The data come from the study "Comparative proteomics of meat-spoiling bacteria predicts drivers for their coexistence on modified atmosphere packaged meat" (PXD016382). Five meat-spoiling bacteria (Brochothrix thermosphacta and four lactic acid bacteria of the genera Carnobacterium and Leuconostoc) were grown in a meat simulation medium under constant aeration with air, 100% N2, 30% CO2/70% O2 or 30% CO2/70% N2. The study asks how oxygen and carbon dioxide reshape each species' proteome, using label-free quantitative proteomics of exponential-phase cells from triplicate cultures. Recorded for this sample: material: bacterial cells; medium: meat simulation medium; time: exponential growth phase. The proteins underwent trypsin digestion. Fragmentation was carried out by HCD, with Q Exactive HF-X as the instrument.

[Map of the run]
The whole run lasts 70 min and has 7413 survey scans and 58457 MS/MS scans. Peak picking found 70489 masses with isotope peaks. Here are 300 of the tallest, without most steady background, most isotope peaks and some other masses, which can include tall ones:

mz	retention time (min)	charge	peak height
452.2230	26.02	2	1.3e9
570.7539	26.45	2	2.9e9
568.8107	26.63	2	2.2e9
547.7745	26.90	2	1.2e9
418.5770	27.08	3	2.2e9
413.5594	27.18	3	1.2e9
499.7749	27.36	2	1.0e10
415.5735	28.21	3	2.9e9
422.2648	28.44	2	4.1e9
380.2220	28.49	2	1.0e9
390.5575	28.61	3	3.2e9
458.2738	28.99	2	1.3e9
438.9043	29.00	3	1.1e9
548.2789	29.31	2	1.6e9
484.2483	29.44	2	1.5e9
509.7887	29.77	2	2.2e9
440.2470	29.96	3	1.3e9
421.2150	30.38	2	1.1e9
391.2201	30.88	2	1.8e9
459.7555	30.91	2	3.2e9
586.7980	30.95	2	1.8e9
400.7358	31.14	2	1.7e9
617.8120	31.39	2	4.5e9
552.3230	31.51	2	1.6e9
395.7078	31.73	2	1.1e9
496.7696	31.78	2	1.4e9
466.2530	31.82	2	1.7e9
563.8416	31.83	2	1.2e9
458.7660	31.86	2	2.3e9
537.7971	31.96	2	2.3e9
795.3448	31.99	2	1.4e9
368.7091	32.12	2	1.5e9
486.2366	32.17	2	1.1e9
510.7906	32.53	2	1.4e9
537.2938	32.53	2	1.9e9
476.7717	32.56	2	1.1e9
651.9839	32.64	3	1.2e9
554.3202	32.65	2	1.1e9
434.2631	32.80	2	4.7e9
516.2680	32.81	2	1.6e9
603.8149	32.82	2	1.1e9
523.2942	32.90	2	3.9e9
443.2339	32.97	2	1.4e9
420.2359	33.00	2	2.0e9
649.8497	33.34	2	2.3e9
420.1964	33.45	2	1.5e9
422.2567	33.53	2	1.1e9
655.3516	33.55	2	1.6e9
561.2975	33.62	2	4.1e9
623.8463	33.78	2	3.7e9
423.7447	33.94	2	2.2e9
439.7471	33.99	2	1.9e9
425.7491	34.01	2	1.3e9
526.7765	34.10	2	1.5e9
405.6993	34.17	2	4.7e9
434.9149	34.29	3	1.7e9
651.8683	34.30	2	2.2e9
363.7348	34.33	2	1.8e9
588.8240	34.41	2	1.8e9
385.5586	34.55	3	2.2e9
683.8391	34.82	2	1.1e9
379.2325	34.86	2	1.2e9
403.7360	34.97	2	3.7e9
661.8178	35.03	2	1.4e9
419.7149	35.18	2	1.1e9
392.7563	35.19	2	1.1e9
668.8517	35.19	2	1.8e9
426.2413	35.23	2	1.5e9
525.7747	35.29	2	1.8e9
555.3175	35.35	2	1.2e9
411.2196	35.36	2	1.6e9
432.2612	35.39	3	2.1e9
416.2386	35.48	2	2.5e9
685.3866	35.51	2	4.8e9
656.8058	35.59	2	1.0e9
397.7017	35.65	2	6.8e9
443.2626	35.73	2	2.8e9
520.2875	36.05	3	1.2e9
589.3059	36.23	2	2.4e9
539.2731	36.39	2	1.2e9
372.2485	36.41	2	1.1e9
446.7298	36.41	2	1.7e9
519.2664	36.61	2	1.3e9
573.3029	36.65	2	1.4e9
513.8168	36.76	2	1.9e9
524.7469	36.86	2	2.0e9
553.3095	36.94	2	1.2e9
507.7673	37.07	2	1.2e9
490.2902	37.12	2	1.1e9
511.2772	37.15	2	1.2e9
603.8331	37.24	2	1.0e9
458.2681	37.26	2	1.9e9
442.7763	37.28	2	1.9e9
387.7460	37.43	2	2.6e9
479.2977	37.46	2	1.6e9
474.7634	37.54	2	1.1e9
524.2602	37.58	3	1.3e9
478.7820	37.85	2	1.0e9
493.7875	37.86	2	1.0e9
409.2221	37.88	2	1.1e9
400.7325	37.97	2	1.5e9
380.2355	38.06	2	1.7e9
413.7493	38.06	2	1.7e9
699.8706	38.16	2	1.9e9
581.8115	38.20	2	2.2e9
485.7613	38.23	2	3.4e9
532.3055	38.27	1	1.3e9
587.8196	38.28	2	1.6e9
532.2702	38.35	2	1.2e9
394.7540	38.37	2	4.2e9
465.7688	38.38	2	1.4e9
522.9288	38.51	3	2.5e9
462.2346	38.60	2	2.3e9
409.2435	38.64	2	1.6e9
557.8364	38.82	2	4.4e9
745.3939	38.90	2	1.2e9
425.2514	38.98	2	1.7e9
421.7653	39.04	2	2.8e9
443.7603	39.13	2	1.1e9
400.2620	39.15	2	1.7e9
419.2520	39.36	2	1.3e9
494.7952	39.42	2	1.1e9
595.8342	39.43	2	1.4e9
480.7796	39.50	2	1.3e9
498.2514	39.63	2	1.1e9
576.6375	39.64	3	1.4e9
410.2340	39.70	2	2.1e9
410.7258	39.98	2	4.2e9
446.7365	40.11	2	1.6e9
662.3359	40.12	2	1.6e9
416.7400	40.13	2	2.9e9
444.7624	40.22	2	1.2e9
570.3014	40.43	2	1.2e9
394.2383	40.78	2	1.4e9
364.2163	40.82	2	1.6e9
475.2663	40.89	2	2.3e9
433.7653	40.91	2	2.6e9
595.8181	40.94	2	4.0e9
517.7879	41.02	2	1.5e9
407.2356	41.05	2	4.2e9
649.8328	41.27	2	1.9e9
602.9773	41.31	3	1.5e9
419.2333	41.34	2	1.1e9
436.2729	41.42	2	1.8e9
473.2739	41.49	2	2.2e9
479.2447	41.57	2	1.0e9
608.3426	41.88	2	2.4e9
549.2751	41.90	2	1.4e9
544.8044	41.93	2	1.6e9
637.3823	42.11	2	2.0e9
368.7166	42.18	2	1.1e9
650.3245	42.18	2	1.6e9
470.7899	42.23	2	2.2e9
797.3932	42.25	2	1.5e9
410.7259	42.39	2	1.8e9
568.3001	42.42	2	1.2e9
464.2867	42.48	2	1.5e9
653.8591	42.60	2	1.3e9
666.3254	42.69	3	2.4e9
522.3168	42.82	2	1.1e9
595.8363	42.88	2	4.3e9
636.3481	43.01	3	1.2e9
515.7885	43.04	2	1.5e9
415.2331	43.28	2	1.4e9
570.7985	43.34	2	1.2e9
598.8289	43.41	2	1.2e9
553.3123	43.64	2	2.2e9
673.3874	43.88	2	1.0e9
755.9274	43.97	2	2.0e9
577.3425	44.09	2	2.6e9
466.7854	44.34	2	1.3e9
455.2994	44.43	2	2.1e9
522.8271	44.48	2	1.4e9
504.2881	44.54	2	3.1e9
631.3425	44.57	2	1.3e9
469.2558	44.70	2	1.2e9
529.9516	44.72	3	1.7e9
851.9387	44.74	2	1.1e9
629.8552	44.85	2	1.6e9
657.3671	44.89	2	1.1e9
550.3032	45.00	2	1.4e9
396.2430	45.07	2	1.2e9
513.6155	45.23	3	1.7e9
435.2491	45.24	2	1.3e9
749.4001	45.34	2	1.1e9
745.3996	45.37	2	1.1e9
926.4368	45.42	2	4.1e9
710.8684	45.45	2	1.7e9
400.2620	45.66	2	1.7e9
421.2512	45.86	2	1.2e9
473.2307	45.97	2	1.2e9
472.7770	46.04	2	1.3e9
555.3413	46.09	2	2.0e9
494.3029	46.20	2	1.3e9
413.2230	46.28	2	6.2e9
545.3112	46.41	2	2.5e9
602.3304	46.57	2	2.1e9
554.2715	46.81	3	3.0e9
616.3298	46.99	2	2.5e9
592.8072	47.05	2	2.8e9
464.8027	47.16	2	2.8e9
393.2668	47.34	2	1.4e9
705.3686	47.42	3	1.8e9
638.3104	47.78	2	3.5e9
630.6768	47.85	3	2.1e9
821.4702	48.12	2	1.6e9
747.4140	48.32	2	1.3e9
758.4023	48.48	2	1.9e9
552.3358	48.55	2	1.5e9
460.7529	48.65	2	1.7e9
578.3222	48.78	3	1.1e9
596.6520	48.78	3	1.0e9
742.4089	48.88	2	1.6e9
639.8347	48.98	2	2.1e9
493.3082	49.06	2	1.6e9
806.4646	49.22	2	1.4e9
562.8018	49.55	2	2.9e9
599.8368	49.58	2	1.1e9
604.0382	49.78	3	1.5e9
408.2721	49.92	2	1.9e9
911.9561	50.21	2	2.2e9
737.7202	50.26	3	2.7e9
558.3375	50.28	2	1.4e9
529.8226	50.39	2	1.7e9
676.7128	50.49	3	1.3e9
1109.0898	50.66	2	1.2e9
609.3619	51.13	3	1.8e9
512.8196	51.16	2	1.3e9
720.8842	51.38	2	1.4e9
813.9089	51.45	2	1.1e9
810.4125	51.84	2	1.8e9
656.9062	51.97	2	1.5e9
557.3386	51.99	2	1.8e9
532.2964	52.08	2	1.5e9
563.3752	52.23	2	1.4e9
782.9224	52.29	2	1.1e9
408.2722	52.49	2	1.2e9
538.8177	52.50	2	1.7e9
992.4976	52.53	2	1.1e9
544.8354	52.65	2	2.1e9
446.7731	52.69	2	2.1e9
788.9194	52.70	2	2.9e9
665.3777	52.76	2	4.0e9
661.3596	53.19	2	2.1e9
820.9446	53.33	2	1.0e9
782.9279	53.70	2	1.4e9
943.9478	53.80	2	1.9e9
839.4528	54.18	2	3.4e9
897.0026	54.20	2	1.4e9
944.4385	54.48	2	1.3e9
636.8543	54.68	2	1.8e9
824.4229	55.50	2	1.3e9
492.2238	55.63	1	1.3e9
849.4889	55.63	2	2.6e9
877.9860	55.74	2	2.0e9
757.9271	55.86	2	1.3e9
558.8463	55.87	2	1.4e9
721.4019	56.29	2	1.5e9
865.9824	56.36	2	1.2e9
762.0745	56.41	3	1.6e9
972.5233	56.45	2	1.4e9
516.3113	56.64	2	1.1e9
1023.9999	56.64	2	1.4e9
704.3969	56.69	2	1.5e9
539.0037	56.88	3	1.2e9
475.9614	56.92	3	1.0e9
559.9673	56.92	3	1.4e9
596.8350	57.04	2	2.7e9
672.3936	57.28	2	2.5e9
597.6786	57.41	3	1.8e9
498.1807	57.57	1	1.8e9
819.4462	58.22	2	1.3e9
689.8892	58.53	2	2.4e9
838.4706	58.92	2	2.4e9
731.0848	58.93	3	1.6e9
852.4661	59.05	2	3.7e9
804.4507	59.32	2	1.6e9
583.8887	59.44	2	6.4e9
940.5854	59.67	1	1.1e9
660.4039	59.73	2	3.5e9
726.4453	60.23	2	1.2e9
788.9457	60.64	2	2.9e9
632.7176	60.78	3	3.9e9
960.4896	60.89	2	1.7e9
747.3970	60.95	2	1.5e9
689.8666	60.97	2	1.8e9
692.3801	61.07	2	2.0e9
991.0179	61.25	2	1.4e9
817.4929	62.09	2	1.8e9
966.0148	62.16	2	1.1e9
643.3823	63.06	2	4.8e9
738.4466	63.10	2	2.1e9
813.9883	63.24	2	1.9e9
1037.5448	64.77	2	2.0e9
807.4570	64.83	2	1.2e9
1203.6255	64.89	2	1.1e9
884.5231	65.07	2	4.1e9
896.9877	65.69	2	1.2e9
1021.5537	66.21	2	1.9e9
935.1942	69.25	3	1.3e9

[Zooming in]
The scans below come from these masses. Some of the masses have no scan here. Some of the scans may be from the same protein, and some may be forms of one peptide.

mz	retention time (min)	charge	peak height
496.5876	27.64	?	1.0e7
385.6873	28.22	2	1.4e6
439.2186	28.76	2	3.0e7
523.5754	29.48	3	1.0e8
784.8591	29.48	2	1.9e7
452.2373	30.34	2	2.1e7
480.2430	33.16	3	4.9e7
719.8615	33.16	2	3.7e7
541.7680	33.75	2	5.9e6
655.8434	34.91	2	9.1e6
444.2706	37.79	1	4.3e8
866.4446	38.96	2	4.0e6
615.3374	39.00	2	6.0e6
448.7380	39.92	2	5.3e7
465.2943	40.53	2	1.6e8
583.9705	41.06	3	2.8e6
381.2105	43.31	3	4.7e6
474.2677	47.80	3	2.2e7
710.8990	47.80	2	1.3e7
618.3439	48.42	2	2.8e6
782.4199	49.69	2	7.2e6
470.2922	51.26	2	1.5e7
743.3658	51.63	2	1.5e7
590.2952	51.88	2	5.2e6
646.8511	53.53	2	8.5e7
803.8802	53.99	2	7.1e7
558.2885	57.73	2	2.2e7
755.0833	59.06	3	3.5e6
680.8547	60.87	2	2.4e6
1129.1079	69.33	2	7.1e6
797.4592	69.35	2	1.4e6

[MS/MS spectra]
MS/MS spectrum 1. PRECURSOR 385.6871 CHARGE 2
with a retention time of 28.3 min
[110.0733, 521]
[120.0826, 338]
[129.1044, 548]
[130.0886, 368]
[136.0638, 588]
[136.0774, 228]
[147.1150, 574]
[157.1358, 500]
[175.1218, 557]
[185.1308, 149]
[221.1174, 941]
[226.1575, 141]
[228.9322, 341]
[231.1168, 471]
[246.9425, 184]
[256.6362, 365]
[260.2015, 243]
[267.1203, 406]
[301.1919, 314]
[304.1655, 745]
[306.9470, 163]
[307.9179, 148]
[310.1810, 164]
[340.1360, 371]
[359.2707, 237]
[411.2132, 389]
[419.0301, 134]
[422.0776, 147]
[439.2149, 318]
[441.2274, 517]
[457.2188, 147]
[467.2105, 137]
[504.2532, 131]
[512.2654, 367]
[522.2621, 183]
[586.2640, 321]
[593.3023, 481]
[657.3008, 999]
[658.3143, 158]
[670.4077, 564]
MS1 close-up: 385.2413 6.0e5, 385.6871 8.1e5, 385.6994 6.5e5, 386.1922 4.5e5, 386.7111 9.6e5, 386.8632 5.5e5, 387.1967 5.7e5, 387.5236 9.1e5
Sequence: TTTYTPS
Confidence: long shot
Close rivals: none in contention
From: DNA-directed RNA polymerase subunit beta (rpoB, A0AB35G0Y6, Leuconostoc gelidum), if the peptide is right
Marked peaks:
136.0774  Imm-Y
467.2105  b4

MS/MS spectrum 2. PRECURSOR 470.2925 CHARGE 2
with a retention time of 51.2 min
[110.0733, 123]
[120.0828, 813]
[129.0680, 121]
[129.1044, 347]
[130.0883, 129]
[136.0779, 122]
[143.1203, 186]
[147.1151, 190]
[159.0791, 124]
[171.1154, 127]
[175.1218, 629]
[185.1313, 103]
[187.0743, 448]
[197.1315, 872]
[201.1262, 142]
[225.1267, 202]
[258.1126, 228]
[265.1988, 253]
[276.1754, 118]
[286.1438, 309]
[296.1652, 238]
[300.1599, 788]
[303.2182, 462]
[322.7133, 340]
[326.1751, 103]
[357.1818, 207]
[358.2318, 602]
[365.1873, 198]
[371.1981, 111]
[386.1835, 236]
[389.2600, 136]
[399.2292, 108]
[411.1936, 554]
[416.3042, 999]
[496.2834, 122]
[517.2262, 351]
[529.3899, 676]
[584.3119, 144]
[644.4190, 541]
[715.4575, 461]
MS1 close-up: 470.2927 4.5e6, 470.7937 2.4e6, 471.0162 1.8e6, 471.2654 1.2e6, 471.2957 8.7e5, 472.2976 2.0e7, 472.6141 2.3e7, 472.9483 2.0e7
Sequence: (-18.01)-EIADILKR
Confidence: likely
Close rivals: none in contention
From: Small ribosomal subunit protein uS8 (rpsH, A0A1D2LJB2), if the peptide is right
Marked peaks:
159.0791  internal AD-CO
175.1218  y1
185.1313  internal IA
187.0743  internal AD
197.1315  a2
225.1267  b2
265.1988  y4^2
296.1652  b3
300.1599  internal IAD
303.2182  y2
322.7133  y5^2
358.2318  y6^2
411.1936  b4
416.3042  y3
529.3899  y4
644.4190  y5
715.4575  y6

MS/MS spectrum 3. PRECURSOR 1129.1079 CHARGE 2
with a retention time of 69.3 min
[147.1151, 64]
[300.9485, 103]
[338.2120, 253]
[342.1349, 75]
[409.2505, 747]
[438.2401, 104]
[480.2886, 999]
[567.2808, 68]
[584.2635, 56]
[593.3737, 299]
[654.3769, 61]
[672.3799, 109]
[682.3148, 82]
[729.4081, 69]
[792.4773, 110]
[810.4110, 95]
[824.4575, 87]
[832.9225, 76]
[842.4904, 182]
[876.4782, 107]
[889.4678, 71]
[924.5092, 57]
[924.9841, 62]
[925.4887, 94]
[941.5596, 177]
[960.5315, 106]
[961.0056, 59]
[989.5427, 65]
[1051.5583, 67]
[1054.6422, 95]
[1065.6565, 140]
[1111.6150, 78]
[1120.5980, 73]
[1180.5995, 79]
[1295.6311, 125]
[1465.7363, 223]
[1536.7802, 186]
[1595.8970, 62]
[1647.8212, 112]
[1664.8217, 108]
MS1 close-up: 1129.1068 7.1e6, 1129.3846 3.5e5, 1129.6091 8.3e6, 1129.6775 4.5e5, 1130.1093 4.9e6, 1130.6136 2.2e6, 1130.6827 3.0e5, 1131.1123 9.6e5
Sequence: (-17.03)-QLIAAIQAGIDELQKDESGFK
Confidence: near certain
Close rivals: none in contention
From: Uncharacterized protein (CNY62_04005, A0A1D2LZ16)
Marked peaks:
147.1151  y1
338.2120  b3
409.2505  b4
438.2401  y4
480.2886  b5
567.2808  y5
593.3737  b6
682.3148  y6
792.4773  b8
810.4110  y7
832.9225  y15^2
889.4678  y16^2
924.9841  y17^2
925.4887  y17^2 M+1
1051.5583  y9
1120.5980  precursor-NH3^2
1180.5995  y10
1295.6311  y11
1465.7363  y13
1536.7802  y14
1647.8212  y15-NH3

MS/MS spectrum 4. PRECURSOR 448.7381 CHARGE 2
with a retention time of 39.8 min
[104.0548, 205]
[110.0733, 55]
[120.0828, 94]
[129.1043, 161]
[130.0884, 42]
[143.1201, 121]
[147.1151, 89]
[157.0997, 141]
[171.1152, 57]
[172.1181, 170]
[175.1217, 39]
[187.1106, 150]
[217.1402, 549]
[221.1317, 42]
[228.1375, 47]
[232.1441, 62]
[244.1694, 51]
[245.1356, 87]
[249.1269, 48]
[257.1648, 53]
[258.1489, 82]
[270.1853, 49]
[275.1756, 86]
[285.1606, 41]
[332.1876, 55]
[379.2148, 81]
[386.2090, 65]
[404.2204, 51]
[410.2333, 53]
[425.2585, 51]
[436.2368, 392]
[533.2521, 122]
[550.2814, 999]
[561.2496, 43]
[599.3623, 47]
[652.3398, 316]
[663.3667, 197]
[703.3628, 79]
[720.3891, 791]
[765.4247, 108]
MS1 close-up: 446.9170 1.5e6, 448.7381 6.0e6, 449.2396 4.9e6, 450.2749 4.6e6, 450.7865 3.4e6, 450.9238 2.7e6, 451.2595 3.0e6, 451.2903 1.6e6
Sequence: MLTFEQK
Confidence: near certain
Close rivals: none in contention
From: Uncharacterized protein (CNY62_04005, A0A1D2LZ16)
Marked peaks:
104.0548  Imm-M
120.0828  Imm-F
129.1043  y1-H2O
130.0884  y1-NH3
147.1151  y1
217.1402  a2
245.1356  b2
257.1648  y2-H2O
258.1489  y2-NH3
275.1756  y2
386.2090  y3-H2O
404.2204  y3
652.3398  y5
765.4247  y6

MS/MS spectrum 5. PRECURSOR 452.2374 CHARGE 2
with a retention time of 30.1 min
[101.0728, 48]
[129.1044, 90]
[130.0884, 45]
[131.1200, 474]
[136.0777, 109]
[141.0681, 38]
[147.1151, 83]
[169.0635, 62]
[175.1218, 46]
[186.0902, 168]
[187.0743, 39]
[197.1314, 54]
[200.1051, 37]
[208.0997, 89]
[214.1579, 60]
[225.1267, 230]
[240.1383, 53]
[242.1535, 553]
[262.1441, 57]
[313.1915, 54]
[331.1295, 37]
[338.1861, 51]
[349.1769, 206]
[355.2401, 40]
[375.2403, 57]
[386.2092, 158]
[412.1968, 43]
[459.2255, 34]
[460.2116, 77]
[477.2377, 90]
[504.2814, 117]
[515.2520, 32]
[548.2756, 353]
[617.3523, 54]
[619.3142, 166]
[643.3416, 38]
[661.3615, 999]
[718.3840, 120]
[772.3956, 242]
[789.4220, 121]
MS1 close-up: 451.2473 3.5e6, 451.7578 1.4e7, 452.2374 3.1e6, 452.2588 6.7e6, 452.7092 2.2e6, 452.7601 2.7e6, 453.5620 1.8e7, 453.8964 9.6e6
Sequence: ANVDELSR
Confidence: very likely
Close rivals: none in contention
From: Cell division protein FtsL (ftsL, A0A1D2K7C5)
Marked peaks:
169.0635  b2-NH3
175.1218  y1
186.0902  b2
375.2403  y3
504.2814  y4
619.3142  y5
718.3840  y6

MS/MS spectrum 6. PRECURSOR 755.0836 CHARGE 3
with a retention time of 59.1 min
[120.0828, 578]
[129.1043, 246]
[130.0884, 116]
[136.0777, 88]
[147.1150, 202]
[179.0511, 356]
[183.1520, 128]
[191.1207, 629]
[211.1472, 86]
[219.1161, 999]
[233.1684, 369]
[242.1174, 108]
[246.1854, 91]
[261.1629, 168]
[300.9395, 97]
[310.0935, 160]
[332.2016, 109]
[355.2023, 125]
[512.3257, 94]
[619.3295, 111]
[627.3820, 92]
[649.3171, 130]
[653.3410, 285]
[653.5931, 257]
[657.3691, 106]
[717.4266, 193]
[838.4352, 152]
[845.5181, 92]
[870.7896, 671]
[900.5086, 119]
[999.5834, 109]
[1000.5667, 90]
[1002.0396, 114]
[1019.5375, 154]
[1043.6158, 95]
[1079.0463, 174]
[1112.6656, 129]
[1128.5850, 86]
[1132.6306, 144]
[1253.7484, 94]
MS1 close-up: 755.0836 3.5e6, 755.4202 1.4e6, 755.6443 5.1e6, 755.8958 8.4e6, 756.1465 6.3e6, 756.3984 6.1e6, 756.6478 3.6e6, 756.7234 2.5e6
Sequence: LFTEADIELVLGTNKPNFNK
Confidence: very likely
Close rivals: none in contention
From: N-acetyltransferase (BTBSAS_280016, A0A1D2K1M5)
Marked peaks:
120.0828  Imm-F
129.1043  y1-H2O
130.0884  y1-NH3
147.1150  y1
233.1684  a2
261.1629  b2
619.3295  y5
1002.0396  b18^2
1019.5375  y9
1132.6306  y10

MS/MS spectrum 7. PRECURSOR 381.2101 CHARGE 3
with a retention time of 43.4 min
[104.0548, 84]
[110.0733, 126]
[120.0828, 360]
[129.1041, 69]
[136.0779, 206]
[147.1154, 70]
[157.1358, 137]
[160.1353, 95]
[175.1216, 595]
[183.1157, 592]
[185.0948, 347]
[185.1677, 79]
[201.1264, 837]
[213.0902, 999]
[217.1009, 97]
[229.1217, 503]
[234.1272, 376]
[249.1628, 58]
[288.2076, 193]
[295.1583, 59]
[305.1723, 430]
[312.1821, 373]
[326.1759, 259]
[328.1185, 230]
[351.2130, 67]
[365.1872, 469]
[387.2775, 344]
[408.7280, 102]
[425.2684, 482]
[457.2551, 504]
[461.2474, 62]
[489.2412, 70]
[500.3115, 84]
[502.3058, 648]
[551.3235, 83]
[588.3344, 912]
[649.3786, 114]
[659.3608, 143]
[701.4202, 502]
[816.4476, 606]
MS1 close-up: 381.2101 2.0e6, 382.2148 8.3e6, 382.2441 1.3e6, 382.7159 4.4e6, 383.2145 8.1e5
Sequence: LDPDIYLHR
Confidence: near certain
Close rivals: none in contention
From: Carnitine transport ATP-binding protein OpuCA (opuCA, A0A1D2LR35)
Marked peaks:
110.0733  Imm-H
136.0779  Imm-Y
175.1216  y1
185.0948  internal DP-CO
201.1264  a2
213.0902  internal DP
229.1217  b2
295.1583  y2-NH3
305.1723  y7^3
312.1821  y2
326.1759  b3
328.1185  internal DPD
351.2130  y5^2
408.7280  y6^2
425.2684  y3
457.2551  y7^2
489.2412  internal PDIY
588.3344  y4
701.4202  y5
816.4476  y6

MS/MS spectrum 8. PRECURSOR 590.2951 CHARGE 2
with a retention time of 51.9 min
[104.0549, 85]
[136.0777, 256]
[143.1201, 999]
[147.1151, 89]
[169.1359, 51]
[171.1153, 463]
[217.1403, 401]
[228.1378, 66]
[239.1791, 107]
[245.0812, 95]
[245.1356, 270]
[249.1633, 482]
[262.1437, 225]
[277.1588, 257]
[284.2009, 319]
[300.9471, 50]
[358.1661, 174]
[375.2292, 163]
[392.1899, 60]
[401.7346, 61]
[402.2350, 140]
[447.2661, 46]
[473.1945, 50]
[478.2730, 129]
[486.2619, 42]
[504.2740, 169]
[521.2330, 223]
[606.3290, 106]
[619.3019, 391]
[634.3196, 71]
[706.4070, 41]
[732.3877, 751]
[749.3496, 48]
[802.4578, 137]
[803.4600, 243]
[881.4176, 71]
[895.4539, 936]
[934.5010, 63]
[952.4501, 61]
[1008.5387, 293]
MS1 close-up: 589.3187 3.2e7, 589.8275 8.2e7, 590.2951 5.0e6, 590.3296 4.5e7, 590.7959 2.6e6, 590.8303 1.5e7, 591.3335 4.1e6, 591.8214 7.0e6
Sequence: GGLADDLFTDR
Confidence: toss-up
Close rivals: none in contention
From: PepSY domain-containing protein (BTBSAS_100026, A0A1D2L745), if the peptide is right
Marked peaks:
228.1378  b3
521.2330  y4-NH3
634.3196  y5-NH3
749.3496  y6-NH3
952.4501  y8

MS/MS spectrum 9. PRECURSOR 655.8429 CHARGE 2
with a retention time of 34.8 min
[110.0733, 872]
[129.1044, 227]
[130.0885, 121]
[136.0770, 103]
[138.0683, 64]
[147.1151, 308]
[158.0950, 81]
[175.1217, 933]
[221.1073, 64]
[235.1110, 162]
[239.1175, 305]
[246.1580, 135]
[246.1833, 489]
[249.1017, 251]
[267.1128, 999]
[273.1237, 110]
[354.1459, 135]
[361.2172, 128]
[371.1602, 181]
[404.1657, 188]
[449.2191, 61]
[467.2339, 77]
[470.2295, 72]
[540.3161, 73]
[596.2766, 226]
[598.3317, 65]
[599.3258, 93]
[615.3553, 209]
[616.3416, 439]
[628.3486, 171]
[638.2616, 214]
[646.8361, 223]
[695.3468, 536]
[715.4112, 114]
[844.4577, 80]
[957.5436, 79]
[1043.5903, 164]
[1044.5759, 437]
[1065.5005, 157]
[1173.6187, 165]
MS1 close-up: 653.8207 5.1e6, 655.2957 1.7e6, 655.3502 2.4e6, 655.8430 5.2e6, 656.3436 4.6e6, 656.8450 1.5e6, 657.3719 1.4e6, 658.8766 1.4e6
Sequence: HESLEVPASN(+0.98)VK
Confidence: near certain
Close rivals: none in contention
From: Small ribosomal subunit protein uS8 (rpsH, A0A1D2LJB2)
Marked peaks:
110.0733  Imm-H
129.1044  y1-H2O
130.0885  y1-NH3
147.1151  y1
239.1175  a2
246.1833  y2
249.1017  b2-H2O
267.1128  b2
354.1459  b3
361.2172  y3
371.1602  internal PASN(+0.98)
449.2191  b4-H2O
467.2339  b4
470.2295  internal PASN(+0.98)V
596.2766  b5
598.3317  y6-H2O
616.3416  y6
646.8361  precursor-H2O^2
695.3468  b6
715.4112  y7
844.4577  y8
957.5436  y9
1044.5759  y10
1065.5005  b10
1173.6187  y11

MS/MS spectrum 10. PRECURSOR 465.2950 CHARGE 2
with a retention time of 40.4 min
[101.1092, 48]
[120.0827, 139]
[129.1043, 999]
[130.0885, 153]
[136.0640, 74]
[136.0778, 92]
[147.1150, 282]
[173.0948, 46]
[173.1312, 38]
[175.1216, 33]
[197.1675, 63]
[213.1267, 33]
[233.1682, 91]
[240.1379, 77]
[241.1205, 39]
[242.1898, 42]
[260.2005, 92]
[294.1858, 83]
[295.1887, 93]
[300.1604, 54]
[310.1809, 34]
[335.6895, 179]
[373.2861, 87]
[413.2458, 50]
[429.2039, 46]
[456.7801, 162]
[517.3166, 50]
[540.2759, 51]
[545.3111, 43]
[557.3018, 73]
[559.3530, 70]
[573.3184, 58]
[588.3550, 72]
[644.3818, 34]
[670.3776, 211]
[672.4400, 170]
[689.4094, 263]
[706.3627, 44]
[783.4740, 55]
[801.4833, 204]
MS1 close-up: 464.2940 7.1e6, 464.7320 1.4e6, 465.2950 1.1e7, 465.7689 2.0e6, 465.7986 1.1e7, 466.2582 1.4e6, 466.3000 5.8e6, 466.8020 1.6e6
Sequence: KEIADILK
Confidence: near certain
Close rivals: none in contention
From: Small ribosomal subunit protein uS8 (rpsH, A0A1D2LJB2)
Marked peaks:
101.1092  a1
129.1043  y1-H2O
130.0885  y1-NH3
147.1150  y1
213.1267  b4-NH3^2
240.1379  b2-H2O
241.1205  b2-NH3
242.1898  y2-H2O
260.2005  y2
300.1604  internal IAD
373.2861  y3
413.2458  internal IADI
429.2039  internal EIAD
456.7801  precursor-NH3^2
540.2759  b5-NH3
557.3018  b5
559.3530  y5
672.4400  y6
783.4740  b7
801.4833  y7

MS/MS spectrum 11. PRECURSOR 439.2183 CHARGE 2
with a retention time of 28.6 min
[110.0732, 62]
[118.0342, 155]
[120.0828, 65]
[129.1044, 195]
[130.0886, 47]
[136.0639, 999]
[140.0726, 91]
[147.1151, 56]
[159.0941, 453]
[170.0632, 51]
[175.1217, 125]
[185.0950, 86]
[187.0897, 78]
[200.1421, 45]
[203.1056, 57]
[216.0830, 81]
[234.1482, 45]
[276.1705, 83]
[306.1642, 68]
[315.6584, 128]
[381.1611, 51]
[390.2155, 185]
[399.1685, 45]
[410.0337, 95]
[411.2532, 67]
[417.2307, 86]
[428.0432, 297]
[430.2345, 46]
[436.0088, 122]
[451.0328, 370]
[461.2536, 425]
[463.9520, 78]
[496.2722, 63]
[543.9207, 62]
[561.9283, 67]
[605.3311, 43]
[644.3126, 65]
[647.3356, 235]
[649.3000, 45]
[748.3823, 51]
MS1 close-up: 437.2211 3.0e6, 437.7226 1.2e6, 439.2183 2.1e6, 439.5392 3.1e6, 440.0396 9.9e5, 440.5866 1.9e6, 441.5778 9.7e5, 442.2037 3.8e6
Sequence: ETWANTR
Confidence: near certain
Close rivals: none in contention
From: Uncharacterized protein (CNY62_04005, A0A1D2LZ16)
Marked peaks:
159.0941  Imm-W
175.1217  y1
203.1056  a2
276.1705  y2
315.6584  y5-NH3^2
390.2155  y3
399.1685  b3-H2O
461.2536  y4
647.3356  y5
748.3823  y6

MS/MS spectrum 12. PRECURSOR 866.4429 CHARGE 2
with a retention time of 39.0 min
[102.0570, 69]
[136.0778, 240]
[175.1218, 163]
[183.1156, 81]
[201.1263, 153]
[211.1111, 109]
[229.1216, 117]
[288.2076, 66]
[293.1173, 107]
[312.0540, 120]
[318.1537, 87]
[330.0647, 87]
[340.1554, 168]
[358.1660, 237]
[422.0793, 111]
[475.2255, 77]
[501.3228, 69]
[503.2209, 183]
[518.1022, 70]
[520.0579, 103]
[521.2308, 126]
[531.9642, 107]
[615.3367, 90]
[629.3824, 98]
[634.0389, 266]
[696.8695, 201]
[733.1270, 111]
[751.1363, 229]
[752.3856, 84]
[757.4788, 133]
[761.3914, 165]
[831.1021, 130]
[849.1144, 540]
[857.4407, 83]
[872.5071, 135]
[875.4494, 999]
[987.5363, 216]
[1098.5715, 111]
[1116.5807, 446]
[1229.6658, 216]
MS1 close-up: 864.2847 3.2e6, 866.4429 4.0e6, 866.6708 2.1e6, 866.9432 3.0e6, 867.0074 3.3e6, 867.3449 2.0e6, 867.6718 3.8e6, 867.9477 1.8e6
Sequence: none found

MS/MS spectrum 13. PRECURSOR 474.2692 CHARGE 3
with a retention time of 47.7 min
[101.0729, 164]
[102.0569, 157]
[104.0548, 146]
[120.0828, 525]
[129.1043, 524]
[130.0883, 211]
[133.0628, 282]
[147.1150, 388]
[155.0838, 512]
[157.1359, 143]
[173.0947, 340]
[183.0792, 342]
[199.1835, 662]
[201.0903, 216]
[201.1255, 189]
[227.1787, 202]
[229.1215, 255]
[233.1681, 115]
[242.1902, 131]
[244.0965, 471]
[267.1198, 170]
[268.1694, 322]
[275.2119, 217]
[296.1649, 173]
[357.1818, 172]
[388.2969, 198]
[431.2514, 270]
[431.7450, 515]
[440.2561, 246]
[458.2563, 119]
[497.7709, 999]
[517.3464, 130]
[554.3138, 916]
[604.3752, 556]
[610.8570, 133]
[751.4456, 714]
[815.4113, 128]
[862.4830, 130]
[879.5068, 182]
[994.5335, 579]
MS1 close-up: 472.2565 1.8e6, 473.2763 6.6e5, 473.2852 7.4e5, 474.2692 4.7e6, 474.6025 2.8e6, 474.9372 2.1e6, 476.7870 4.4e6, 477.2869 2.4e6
Sequence: EAIIDQFSELKK
Confidence: near certain
Close rivals: none in contention
From: Uncharacterized protein (CNY62_04005, A0A1D2LZ16)
Marked peaks:
101.0729  Imm-Q
102.0569  a1
120.0828  Imm-F
129.1043  y1-H2O
130.0883  y1-NH3
147.1150  y1
173.0947  a2
183.0792  b2-H2O
199.1835  internal II-CO
201.0903  b2
201.1255  internal ID-CO
227.1787  internal II
229.1215  internal ID
242.1902  internal LK
244.0965  internal DQ
275.2119  y2
296.1649  b3-H2O
357.1818  internal IDQ
388.2969  y3
431.2514  y7-H2O^2
431.7450  y7-NH3^2
440.2561  y7^2
497.7709  y8^2
517.3464  y4
554.3138  y9^2
604.3752  y5
610.8570  y10^2
751.4456  y6
862.4830  y7-NH3
879.5068  y7
994.5335  y8

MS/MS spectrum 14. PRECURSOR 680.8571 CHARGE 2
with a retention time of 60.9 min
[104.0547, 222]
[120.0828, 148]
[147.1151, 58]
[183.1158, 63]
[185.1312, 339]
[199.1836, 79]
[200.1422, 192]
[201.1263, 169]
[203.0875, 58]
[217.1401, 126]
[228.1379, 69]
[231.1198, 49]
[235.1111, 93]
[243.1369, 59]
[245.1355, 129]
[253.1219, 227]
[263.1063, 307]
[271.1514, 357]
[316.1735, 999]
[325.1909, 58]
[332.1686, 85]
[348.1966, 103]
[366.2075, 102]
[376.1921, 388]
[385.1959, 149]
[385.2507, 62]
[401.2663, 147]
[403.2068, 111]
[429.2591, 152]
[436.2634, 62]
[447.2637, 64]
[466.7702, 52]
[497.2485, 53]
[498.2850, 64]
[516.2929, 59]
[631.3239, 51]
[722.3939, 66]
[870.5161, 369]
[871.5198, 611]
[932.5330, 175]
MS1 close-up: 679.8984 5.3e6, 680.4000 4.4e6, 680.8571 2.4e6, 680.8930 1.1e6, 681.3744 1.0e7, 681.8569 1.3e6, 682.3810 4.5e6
Sequence: VMTD(-18.01)PIADFLTR
Confidence: long shot
Close rivals: none in contention
From: Small ribosomal subunit protein uS8 (rpsH, A0A1D2LJB2), if the peptide is right
Marked peaks:
104.0547  Imm-M
120.0828  Imm-F
231.1198  b2
332.1686  b3
466.7702  y8^2
631.3239  y11^2
722.3939  y6
932.5330  y8

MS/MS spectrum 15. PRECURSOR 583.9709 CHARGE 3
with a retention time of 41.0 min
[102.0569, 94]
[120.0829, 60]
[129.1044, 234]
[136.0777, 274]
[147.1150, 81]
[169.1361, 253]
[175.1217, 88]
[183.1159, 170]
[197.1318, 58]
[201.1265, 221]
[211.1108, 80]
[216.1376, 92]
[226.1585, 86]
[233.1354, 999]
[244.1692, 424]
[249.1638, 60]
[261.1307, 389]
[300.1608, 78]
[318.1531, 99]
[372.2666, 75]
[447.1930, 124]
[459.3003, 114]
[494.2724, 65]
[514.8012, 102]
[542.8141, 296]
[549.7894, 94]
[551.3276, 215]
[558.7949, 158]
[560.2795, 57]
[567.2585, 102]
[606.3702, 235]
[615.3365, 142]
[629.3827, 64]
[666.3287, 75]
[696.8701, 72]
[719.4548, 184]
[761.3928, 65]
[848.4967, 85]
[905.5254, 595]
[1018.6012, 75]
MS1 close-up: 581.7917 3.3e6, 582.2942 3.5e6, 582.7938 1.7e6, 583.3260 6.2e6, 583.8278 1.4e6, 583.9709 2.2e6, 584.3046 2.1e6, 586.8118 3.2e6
Sequence: EVEYIEDDKQNVIR
Confidence: near certain
Close rivals: none in contention
From: Small ribosomal subunit protein uS8 (rpsH, A0A1D2LJB2)
Marked peaks:
102.0569  a1
136.0777  Imm-Y
175.1217  y1
201.1265  a2
211.1108  b2-H2O
494.2724  y8^2
549.7894  y9-H2O^2
558.7949  y9^2
615.3365  y10^2
629.3827  y5
696.8701  y11^2
761.3928  y12^2
Likely interfering peptide: M(+15.99)LGELFSKPK, charge 2, m/z 583.33; its peaks: y1 147.1150, y2 244.1692, b2 261.1307, b3 318.1531, y3 372.2666, y4 459.3003, b5 560.2795, y5 606.3702, y6 719.4548, y7 848.4967, y8 905.5254

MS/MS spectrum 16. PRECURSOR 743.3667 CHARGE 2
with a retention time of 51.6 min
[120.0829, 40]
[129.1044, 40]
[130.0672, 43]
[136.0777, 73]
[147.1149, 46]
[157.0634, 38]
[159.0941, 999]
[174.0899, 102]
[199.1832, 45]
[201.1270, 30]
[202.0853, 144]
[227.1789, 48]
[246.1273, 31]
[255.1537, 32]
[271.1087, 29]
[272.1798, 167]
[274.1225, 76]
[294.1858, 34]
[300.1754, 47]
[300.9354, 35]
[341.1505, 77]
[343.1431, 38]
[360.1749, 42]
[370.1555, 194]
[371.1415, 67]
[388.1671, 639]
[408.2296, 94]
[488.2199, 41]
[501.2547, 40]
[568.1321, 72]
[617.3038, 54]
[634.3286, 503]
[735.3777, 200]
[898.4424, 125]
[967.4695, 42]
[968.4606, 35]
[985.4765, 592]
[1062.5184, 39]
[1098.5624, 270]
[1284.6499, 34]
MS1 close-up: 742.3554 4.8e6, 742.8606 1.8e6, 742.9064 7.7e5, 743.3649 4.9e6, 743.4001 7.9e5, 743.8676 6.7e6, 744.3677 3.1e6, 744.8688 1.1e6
Sequence: NSWISYTPENFK
Confidence: near certain
Close rivals: none in contention
From: PepSY domain-containing protein (BTBSAS_100026, A0A1D2L745)
Marked peaks:
120.0829  Imm-F
129.1044  y1-H2O
136.0777  Imm-Y
147.1149  y1
159.0941  Imm-W
174.0899  a2
201.1270  internal IS
202.0853  b2
246.1273  internal SW-CO
272.1798  internal WI-CO
274.1225  internal SW
294.1858  y2
300.1754  internal WI
341.1505  internal PEN
360.1749  a3
370.1555  b3-H2O
371.1415  b3-NH3
388.1671  b3
408.2296  y3
488.2199  internal PENF
501.2547  b4
617.3038  y5-NH3
634.3286  y5
735.3777  y6
898.4424  y7
967.4695  y8-H2O
985.4765  y8
1098.5624  y9
1284.6499  y10

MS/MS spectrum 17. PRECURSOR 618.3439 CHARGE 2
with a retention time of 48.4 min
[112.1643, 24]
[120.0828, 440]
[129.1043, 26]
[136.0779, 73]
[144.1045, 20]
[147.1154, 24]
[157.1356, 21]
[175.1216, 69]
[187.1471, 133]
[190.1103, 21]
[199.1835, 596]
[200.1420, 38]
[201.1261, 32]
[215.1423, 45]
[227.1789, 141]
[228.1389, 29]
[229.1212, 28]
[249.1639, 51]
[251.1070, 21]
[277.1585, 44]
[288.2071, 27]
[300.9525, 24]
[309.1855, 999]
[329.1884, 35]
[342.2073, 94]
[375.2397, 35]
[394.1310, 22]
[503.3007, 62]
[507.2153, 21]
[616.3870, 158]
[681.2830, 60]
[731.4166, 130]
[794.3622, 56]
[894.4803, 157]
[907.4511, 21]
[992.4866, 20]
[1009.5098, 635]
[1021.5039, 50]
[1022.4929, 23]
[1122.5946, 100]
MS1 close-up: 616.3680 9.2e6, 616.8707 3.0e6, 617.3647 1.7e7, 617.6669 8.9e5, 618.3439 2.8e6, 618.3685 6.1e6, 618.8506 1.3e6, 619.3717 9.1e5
Sequence: IIDYDIQSLR
Confidence: near certain
Close rivals: none in contention
From: Carnitine transport ATP-binding protein OpuCA (opuCA, A0A1D2LR35)
Marked peaks:
136.0779  Imm-Y
175.1216  y1
199.1835  a2
201.1261  internal SL
227.1789  b2
229.1212  internal ID
288.2071  y2
329.1884  internal IQS
342.2073  b3
375.2397  y3
394.1310  internal DYD
503.3007  y4
507.2153  internal IDYD
616.3870  y5
731.4166  y6
894.4803  y7
992.4866  y8-NH3
1009.5098  y8
1122.5946  y9

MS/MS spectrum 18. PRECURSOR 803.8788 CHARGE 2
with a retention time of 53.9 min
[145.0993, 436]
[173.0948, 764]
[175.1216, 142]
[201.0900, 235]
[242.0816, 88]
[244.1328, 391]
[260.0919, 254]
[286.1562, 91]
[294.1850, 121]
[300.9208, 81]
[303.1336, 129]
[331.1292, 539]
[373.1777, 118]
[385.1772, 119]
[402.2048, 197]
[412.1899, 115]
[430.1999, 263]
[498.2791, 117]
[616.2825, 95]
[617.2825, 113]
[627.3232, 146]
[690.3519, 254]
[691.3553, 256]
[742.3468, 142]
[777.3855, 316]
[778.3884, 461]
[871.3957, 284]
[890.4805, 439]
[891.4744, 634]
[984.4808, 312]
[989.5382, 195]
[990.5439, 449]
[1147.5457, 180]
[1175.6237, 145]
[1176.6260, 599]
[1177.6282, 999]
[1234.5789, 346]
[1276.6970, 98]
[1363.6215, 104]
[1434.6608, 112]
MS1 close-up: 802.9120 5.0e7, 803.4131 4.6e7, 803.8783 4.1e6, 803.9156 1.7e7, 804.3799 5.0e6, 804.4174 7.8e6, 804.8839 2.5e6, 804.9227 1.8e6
Sequence: TAAESYLEDEGFFK
Confidence: near certain
Close rivals: none in contention
From: Uncharacterized protein (CNY62_04005, A0A1D2LZ16)
Marked peaks:
145.0993  a2
173.0948  b2
244.1328  b3
294.1850  y2
373.1777  b4
498.2791  y4
627.3232  y5
742.3468  y6
871.3957  y7
984.4808  y8
1147.5457  y9
1234.5789  y10
1363.6215  y11
1434.6608  y12
Likely interfering peptide: GSDAVWVLSGSEIER, charge 2, m/z 802.91; its peaks: y1 175.1216, b3 260.0919, b4 331.1292, b5 430.1999, b6 616.2825, y6 690.3519, y7 777.3855, y9 989.5382, y10 1175.6237

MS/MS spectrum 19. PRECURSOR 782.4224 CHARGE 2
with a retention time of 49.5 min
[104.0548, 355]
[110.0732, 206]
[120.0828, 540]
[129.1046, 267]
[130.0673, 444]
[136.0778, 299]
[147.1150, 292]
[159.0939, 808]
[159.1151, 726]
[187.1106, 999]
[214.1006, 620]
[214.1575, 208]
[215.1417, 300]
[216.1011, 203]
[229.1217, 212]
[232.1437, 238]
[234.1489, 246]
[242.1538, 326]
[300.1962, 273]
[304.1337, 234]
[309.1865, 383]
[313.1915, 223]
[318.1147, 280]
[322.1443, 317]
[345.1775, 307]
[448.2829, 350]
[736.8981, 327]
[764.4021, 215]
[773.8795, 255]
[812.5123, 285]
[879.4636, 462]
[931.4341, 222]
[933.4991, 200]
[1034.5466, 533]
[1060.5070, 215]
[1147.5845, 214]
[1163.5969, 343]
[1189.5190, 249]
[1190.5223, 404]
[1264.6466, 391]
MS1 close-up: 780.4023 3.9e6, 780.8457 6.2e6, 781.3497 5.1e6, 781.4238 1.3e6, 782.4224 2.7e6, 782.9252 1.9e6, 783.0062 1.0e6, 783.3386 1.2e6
Sequence: SVLTETEENITLSK
Confidence: near certain
Close rivals: none in contention
From: N-acetyltransferase (BTBSAS_280016, A0A1D2K1M5)
Marked peaks:
129.1046  y1-H2O
147.1150  y1
159.1151  a2
187.1106  b2
234.1489  y2
300.1962  b3
448.2829  y4
933.4991  y8
1034.5466  y9
1163.5969  y10
1264.6466  y11

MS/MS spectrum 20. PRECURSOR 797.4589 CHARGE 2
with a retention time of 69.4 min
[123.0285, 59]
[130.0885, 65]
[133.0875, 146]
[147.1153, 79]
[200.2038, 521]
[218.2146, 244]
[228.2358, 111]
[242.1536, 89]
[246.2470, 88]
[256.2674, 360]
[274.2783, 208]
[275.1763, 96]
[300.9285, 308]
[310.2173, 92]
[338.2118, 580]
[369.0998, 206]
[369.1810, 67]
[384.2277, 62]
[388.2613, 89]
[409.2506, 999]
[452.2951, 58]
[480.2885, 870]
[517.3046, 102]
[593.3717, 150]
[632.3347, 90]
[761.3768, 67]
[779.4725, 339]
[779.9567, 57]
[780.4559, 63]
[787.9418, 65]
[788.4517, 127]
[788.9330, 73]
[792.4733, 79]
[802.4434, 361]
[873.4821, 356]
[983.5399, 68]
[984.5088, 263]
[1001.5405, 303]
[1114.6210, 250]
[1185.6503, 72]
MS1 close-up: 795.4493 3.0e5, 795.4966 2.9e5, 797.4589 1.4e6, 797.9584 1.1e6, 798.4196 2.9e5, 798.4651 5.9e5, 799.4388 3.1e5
Compared with scan 3, this peptide measures about 663.30 Da lighter. The peaks in common include that scan's b3, b4, b5, b6, b8 and y1. Moved by the same mass: scan 3's y9 to 388.2613 (y3 here), y10 to 517.3046 (y4 here), y11 to 632.3347 (y5 here), y13 to 802.4434 (y7 here), y14 to 873.4821 (y8 here).
Sequence: (-17.03)-QLIAAIQAGIDELQK
Confidence: near certain
Close rivals: none in contention
From: Uncharacterized protein (CNY62_04005, A0A1D2LZ16)
Marked peaks:
130.0885  y1-NH3
147.1153  y1
242.1536  internal IQ
275.1763  y2
310.2173  a3
338.2118  b3
384.2277  internal AAIQ
388.2613  y3
409.2506  b4
452.2951  a5
480.2885  b5
517.3046  y4
593.3717  b6
632.3347  y5
788.4517  precursor-H2O^2
792.4733  b8
802.4434  y7
873.4821  y8
983.5399  y9-H2O
984.5088  y9-NH3
1001.5405  y9
1114.6210  y10

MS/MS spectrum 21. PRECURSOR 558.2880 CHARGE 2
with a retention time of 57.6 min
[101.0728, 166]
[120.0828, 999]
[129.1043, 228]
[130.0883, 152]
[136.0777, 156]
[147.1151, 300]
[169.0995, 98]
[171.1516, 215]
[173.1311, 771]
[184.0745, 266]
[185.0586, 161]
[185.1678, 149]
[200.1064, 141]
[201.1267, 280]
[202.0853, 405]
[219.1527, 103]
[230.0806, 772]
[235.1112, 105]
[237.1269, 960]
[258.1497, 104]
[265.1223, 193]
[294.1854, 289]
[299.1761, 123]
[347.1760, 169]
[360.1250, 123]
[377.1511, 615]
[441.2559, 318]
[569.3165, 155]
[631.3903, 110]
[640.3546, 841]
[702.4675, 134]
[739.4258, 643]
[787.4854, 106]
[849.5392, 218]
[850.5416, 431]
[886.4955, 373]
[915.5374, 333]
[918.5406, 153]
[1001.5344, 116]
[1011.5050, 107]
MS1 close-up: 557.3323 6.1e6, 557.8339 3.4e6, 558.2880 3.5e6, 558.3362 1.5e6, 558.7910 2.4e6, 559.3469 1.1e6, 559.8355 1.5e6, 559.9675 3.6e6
Sequence: NDFVAQFFK
Confidence: near certain
Close rivals: none in contention
From: Carnitine transport ATP-binding protein OpuCA (opuCA, A0A1D2LR35)
Marked peaks:
101.0728  Imm-Q
120.0828  Imm-F
129.1043  y1-H2O
130.0883  y1-NH3
147.1151  y1
200.1064  internal AQ
202.0853  a2
230.0806  b2
294.1854  y2
299.1761  internal VAQ
347.1760  internal AQF
360.1250  b3-NH3
377.1511  b3
441.2559  y3
569.3165  y4
640.3546  y5
739.4258  y6
886.4955  y7

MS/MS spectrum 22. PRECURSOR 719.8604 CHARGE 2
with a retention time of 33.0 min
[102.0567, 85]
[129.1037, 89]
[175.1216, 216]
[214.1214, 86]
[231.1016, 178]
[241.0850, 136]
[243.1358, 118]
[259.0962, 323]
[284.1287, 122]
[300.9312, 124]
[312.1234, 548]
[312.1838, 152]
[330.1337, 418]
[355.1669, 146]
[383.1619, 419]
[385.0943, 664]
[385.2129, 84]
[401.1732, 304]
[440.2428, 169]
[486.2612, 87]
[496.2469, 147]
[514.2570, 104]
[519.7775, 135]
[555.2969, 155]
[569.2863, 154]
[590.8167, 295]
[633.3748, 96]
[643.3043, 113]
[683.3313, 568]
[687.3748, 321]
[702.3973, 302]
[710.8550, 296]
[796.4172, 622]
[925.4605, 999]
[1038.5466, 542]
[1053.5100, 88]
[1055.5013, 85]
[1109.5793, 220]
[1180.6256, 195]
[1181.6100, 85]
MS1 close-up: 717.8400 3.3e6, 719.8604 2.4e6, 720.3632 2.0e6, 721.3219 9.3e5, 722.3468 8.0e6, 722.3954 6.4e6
Sequence: EEAALEINEQHR
Confidence: near certain
Close rivals: none in contention
From: Glycerol-3-phosphate dehydrogenase [NAD(P)+] (gpsA, A0A291C1L3)
Marked peaks:
102.0567  a1
175.1216  y1
231.1016  a2
241.0850  b2-H2O
243.1358  internal LE
259.0962  b2
312.1234  b3-H2O
312.1838  y2
330.1337  b3
383.1619  b4-H2O
385.2129  internal EAAL
401.1732  b4
440.2428  y3
486.2612  a5
496.2469  b5-H2O
514.2570  b5
519.7775  y8^2
555.2969  y9^2
569.2863  y4
590.8167  y10^2
643.3043  b6
683.3313  y5
710.8550  precursor-H2O^2
796.4172  y6
925.4605  y7
1038.5466  y8
1109.5793  y9
1180.6256  y10

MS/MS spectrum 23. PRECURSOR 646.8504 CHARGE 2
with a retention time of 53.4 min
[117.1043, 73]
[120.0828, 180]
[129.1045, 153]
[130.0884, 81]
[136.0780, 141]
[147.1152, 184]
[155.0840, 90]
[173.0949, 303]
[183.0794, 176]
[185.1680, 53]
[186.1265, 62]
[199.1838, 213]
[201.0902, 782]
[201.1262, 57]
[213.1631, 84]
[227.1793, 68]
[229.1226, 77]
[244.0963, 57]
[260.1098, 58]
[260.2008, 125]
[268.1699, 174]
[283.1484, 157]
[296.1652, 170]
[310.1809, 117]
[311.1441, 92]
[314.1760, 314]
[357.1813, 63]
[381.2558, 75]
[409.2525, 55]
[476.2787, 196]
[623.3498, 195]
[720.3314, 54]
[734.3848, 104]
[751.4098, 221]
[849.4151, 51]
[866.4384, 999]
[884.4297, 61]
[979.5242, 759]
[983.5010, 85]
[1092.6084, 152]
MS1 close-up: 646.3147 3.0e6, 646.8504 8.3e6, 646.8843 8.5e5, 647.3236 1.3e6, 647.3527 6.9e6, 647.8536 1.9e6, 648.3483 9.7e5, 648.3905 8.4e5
Against scan 13, this peptide measures about 128.10 Da lighter. Shared peaks include scan 13's b2 and y1. Moved by the same mass: that scan's y3 to 260.2008 (y2 here), y5 to 476.2787 (y4 here), y6 to 623.3498 (y5 here), y7 to 751.4098 (y6 here), y8 to 866.4384 (y7 here).
Sequence: EAIIDQFSELK
Confidence: near certain
Close rivals: none in contention
From: Uncharacterized protein (CNY62_04005, A0A1D2LZ16)
Marked peaks:
120.0828  Imm-F
129.1045  y1-H2O
130.0884  y1-NH3
147.1152  y1
173.0949  a2
183.0794  b2-H2O
199.1838  internal II-CO
201.0902  b2
201.1262  internal ID-CO
227.1793  internal II
229.1226  internal ID
244.0963  internal DQ
260.2008  y2
296.1652  b3-H2O
314.1760  b3
357.1813  internal IDQ
409.2525  b4-H2O
476.2787  y4
623.3498  y5
734.3848  y6-NH3
751.4098  y6
849.4151  y7-NH3
866.4384  y7
979.5242  y8
1092.6084  y9

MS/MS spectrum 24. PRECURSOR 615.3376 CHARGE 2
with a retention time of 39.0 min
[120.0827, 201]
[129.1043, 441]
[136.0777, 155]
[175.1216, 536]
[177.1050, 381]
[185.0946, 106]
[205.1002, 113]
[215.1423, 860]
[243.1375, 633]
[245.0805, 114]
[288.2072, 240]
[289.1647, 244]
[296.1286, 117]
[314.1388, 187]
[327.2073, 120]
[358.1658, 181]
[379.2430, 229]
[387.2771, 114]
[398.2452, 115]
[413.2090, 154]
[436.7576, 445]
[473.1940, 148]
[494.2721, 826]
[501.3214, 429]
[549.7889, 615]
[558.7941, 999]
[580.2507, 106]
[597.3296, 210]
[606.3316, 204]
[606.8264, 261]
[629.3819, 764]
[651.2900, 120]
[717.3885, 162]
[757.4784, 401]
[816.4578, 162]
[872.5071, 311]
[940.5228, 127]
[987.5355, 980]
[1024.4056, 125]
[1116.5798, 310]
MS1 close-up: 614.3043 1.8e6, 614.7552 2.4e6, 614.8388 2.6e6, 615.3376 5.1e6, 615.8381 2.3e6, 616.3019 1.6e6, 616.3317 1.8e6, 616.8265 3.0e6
Against scan 15, the neutral mass is about 520.23 Da lighter. The peaks in common include scan 15's y1, y5, y8^2 and y9^2. Moved by the same mass, divided by the ion's charge: scan 15's y11^2 to 436.7576 (y7^2 here).
Sequence: IEDDKQNVIR
Confidence: near certain
Close rivals: none in contention
From: Small ribosomal subunit protein uS8 (rpsH, A0A1D2LJB2)
Marked peaks:
175.1216  y1
215.1423  a2
243.1375  b2
245.0805  internal ED
288.2072  y2
327.2073  internal NVI
358.1658  b3
379.2430  y6^2
387.2771  y3
436.7576  y7^2
473.1940  b4
494.2721  y8^2
501.3214  y4
549.7889  y9-H2O^2
558.7941  y9^2
606.3316  precursor-H2O^2
606.8264  precursor-NH3^2
629.3819  y5
757.4784  y6
872.5071  y7
987.5355  y8
1116.5798  y9

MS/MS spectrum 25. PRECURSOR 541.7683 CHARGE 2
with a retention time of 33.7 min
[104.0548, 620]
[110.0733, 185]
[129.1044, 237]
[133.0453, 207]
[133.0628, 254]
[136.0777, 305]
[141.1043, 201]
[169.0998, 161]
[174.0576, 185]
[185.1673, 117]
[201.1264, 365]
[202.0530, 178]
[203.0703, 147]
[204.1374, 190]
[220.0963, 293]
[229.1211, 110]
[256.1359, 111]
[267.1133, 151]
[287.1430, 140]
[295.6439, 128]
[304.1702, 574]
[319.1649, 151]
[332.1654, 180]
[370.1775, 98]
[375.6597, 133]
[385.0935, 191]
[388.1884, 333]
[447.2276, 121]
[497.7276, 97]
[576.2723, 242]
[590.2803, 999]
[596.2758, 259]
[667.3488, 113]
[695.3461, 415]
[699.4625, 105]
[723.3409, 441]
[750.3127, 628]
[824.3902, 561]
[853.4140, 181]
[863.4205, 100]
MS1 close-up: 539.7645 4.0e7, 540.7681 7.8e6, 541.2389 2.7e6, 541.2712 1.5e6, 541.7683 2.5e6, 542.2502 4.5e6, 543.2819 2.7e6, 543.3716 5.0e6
Relative to scan 9, the neutral mass is about 228.15 Da lighter. The peaks in common include scan 9's b2, b5 and b6. Moved by the same mass: scan 9's y3 to 133.0628 (y1 here), y6 to 388.1884 (y4 here).
Sequence: HESLEVPASN
Confidence: near certain
Close rivals: none in contention
From: Small ribosomal subunit protein uS8 (rpsH, A0A1D2LJB2)
Marked peaks:
110.0733  Imm-H
133.0628  y1
203.0703  y2-NH3
220.0963  y2
267.1133  b2
370.1775  y4-H2O
388.1884  y4
596.2758  b5
667.3488  a6
695.3461  b6

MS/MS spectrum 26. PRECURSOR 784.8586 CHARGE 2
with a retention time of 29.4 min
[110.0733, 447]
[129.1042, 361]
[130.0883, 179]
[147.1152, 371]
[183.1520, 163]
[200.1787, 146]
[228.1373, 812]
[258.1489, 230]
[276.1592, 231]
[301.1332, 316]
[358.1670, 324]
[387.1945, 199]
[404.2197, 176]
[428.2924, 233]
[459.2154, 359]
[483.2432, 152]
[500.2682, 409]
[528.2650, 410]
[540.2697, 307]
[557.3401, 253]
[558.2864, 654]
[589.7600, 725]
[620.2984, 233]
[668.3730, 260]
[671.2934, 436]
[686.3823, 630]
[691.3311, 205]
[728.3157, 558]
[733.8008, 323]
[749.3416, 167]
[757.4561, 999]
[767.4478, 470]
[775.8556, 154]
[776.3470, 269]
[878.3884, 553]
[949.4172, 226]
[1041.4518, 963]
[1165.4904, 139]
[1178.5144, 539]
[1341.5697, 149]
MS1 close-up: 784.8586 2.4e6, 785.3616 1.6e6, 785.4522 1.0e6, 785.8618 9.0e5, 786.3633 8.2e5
Sequence: INYHYEESEQEK
Confidence: near certain
Close rivals: none in contention
From: Uncharacterized protein (CNY62_04005, A0A1D2LZ16)
Marked peaks:
110.0733  Imm-H
129.1042  y1-H2O
130.0883  y1-NH3
147.1152  y1
228.1373  b2
258.1489  y2-H2O
276.1592  y2
301.1332  internal YH
387.1945  y3-NH3
404.2197  y3
500.2682  a4
528.2650  b4
589.7600  y9^2
620.2984  y5
671.2934  y10^2
691.3311  b5
728.3157  y11^2
749.3416  y6
775.8556  precursor-H2O^2
776.3470  precursor-NH3^2
878.3884  y7
949.4172  b7
1041.4518  y8
1165.4904  b9
1178.5144  y9
1341.5697  y10

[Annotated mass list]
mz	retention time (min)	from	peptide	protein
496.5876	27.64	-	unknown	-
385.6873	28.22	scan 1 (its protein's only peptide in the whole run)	TTTYTPS (only a guess)	rpoB, if the peptide is right (rests on one peptide)
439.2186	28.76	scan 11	ETWANTR	Uncharacterized protein (A0A1D2LZ16)
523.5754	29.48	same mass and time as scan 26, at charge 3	INYHYEESEQEK	Uncharacterized protein (A0A1D2LZ16)
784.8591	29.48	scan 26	INYHYEESEQEK	Uncharacterized protein (A0A1D2LZ16)
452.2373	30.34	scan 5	ANVDELSR	ftsL
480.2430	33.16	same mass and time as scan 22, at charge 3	EEAALEINEQHR	gpsA
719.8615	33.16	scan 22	EEAALEINEQHR	gpsA
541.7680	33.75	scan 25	HESLEVPASN	rpsH
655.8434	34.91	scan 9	HESLEVPASN(+0.98)VK	rpsH
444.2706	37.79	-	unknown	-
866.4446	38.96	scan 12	unknown	-
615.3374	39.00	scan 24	IEDDKQNVIR	rpsH
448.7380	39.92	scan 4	MLTFEQK	Uncharacterized protein (A0A1D2LZ16)
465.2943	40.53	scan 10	KEIADILK	rpsH
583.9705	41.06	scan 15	EVEYIEDDKQNVIR	rpsH
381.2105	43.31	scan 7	LDPDIYLHR	opuCA
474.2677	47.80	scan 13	EAIIDQFSELKK	Uncharacterized protein (A0A1D2LZ16)
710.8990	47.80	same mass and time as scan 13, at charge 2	EAIIDQFSELKK	Uncharacterized protein (A0A1D2LZ16)
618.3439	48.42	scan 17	IIDYDIQSLR	opuCA
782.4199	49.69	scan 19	SVLTETEENITLSK	N-acetyltransferase (A0A1D2K1M5)
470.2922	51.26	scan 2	(-18.01)-EIADILKR (uncertain)	rpsH, if the peptide is right
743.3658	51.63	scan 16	NSWISYTPENFK	PepSY domain-containing protein (A0A1D2L745)
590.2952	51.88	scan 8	GGLADDLFTDR (uncertain)	PepSY domain-containing protein (A0A1D2L745), if the peptide is right
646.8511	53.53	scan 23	EAIIDQFSELK	Uncharacterized protein (A0A1D2LZ16)
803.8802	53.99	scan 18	TAAESYLEDEGFFK	Uncharacterized protein (A0A1D2LZ16)
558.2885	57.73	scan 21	NDFVAQFFK	opuCA
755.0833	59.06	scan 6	LFTEADIELVLGTNKPNFNK	N-acetyltransferase (A0A1D2K1M5)
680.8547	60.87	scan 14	VMTD(-18.01)PIADFLTR (only a guess)	rpsH, if the peptide is right
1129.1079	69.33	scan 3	(-17.03)-QLIAAIQAGIDELQKDESGFK	Uncharacterized protein (A0A1D2LZ16)
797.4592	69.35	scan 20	(-17.03)-QLIAAIQAGIDELQK	Uncharacterized protein (A0A1D2LZ16)

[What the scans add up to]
- Scans 3, 4, 11, 13, 18, 20, 23 and 26: 8 peptides of Uncharacterized protein (CNY62_04005, A0A1D2LZ16). These scans cover residues 1-19, 27-38, 78-98, 103-109 and 140-153 of its 156 residues.
- Scans 6 and 19: 2 peptides of N-acetyltransferase (BTBSAS_280016, A0A1D2K1M5). These scans cover residues 38-57 and 142-155 of its 157 residues.
- Scans 7, 17 and 21: 3 peptides of Carnitine transport ATP-binding protein OpuCA (opuCA, A0A1D2LR35). These scans cover residues 65-74, 123-131 and 229-237 of its 317 residues.
- Scans 9, 10, 15, 24 and 25: 5 peptides of Small ribosomal subunit protein uS8 (rpsH, A0A1D2LJB2). These scans cover residues 22-41 and 48-61 of its 132 residues. Scans 2 and 14 may belong here too.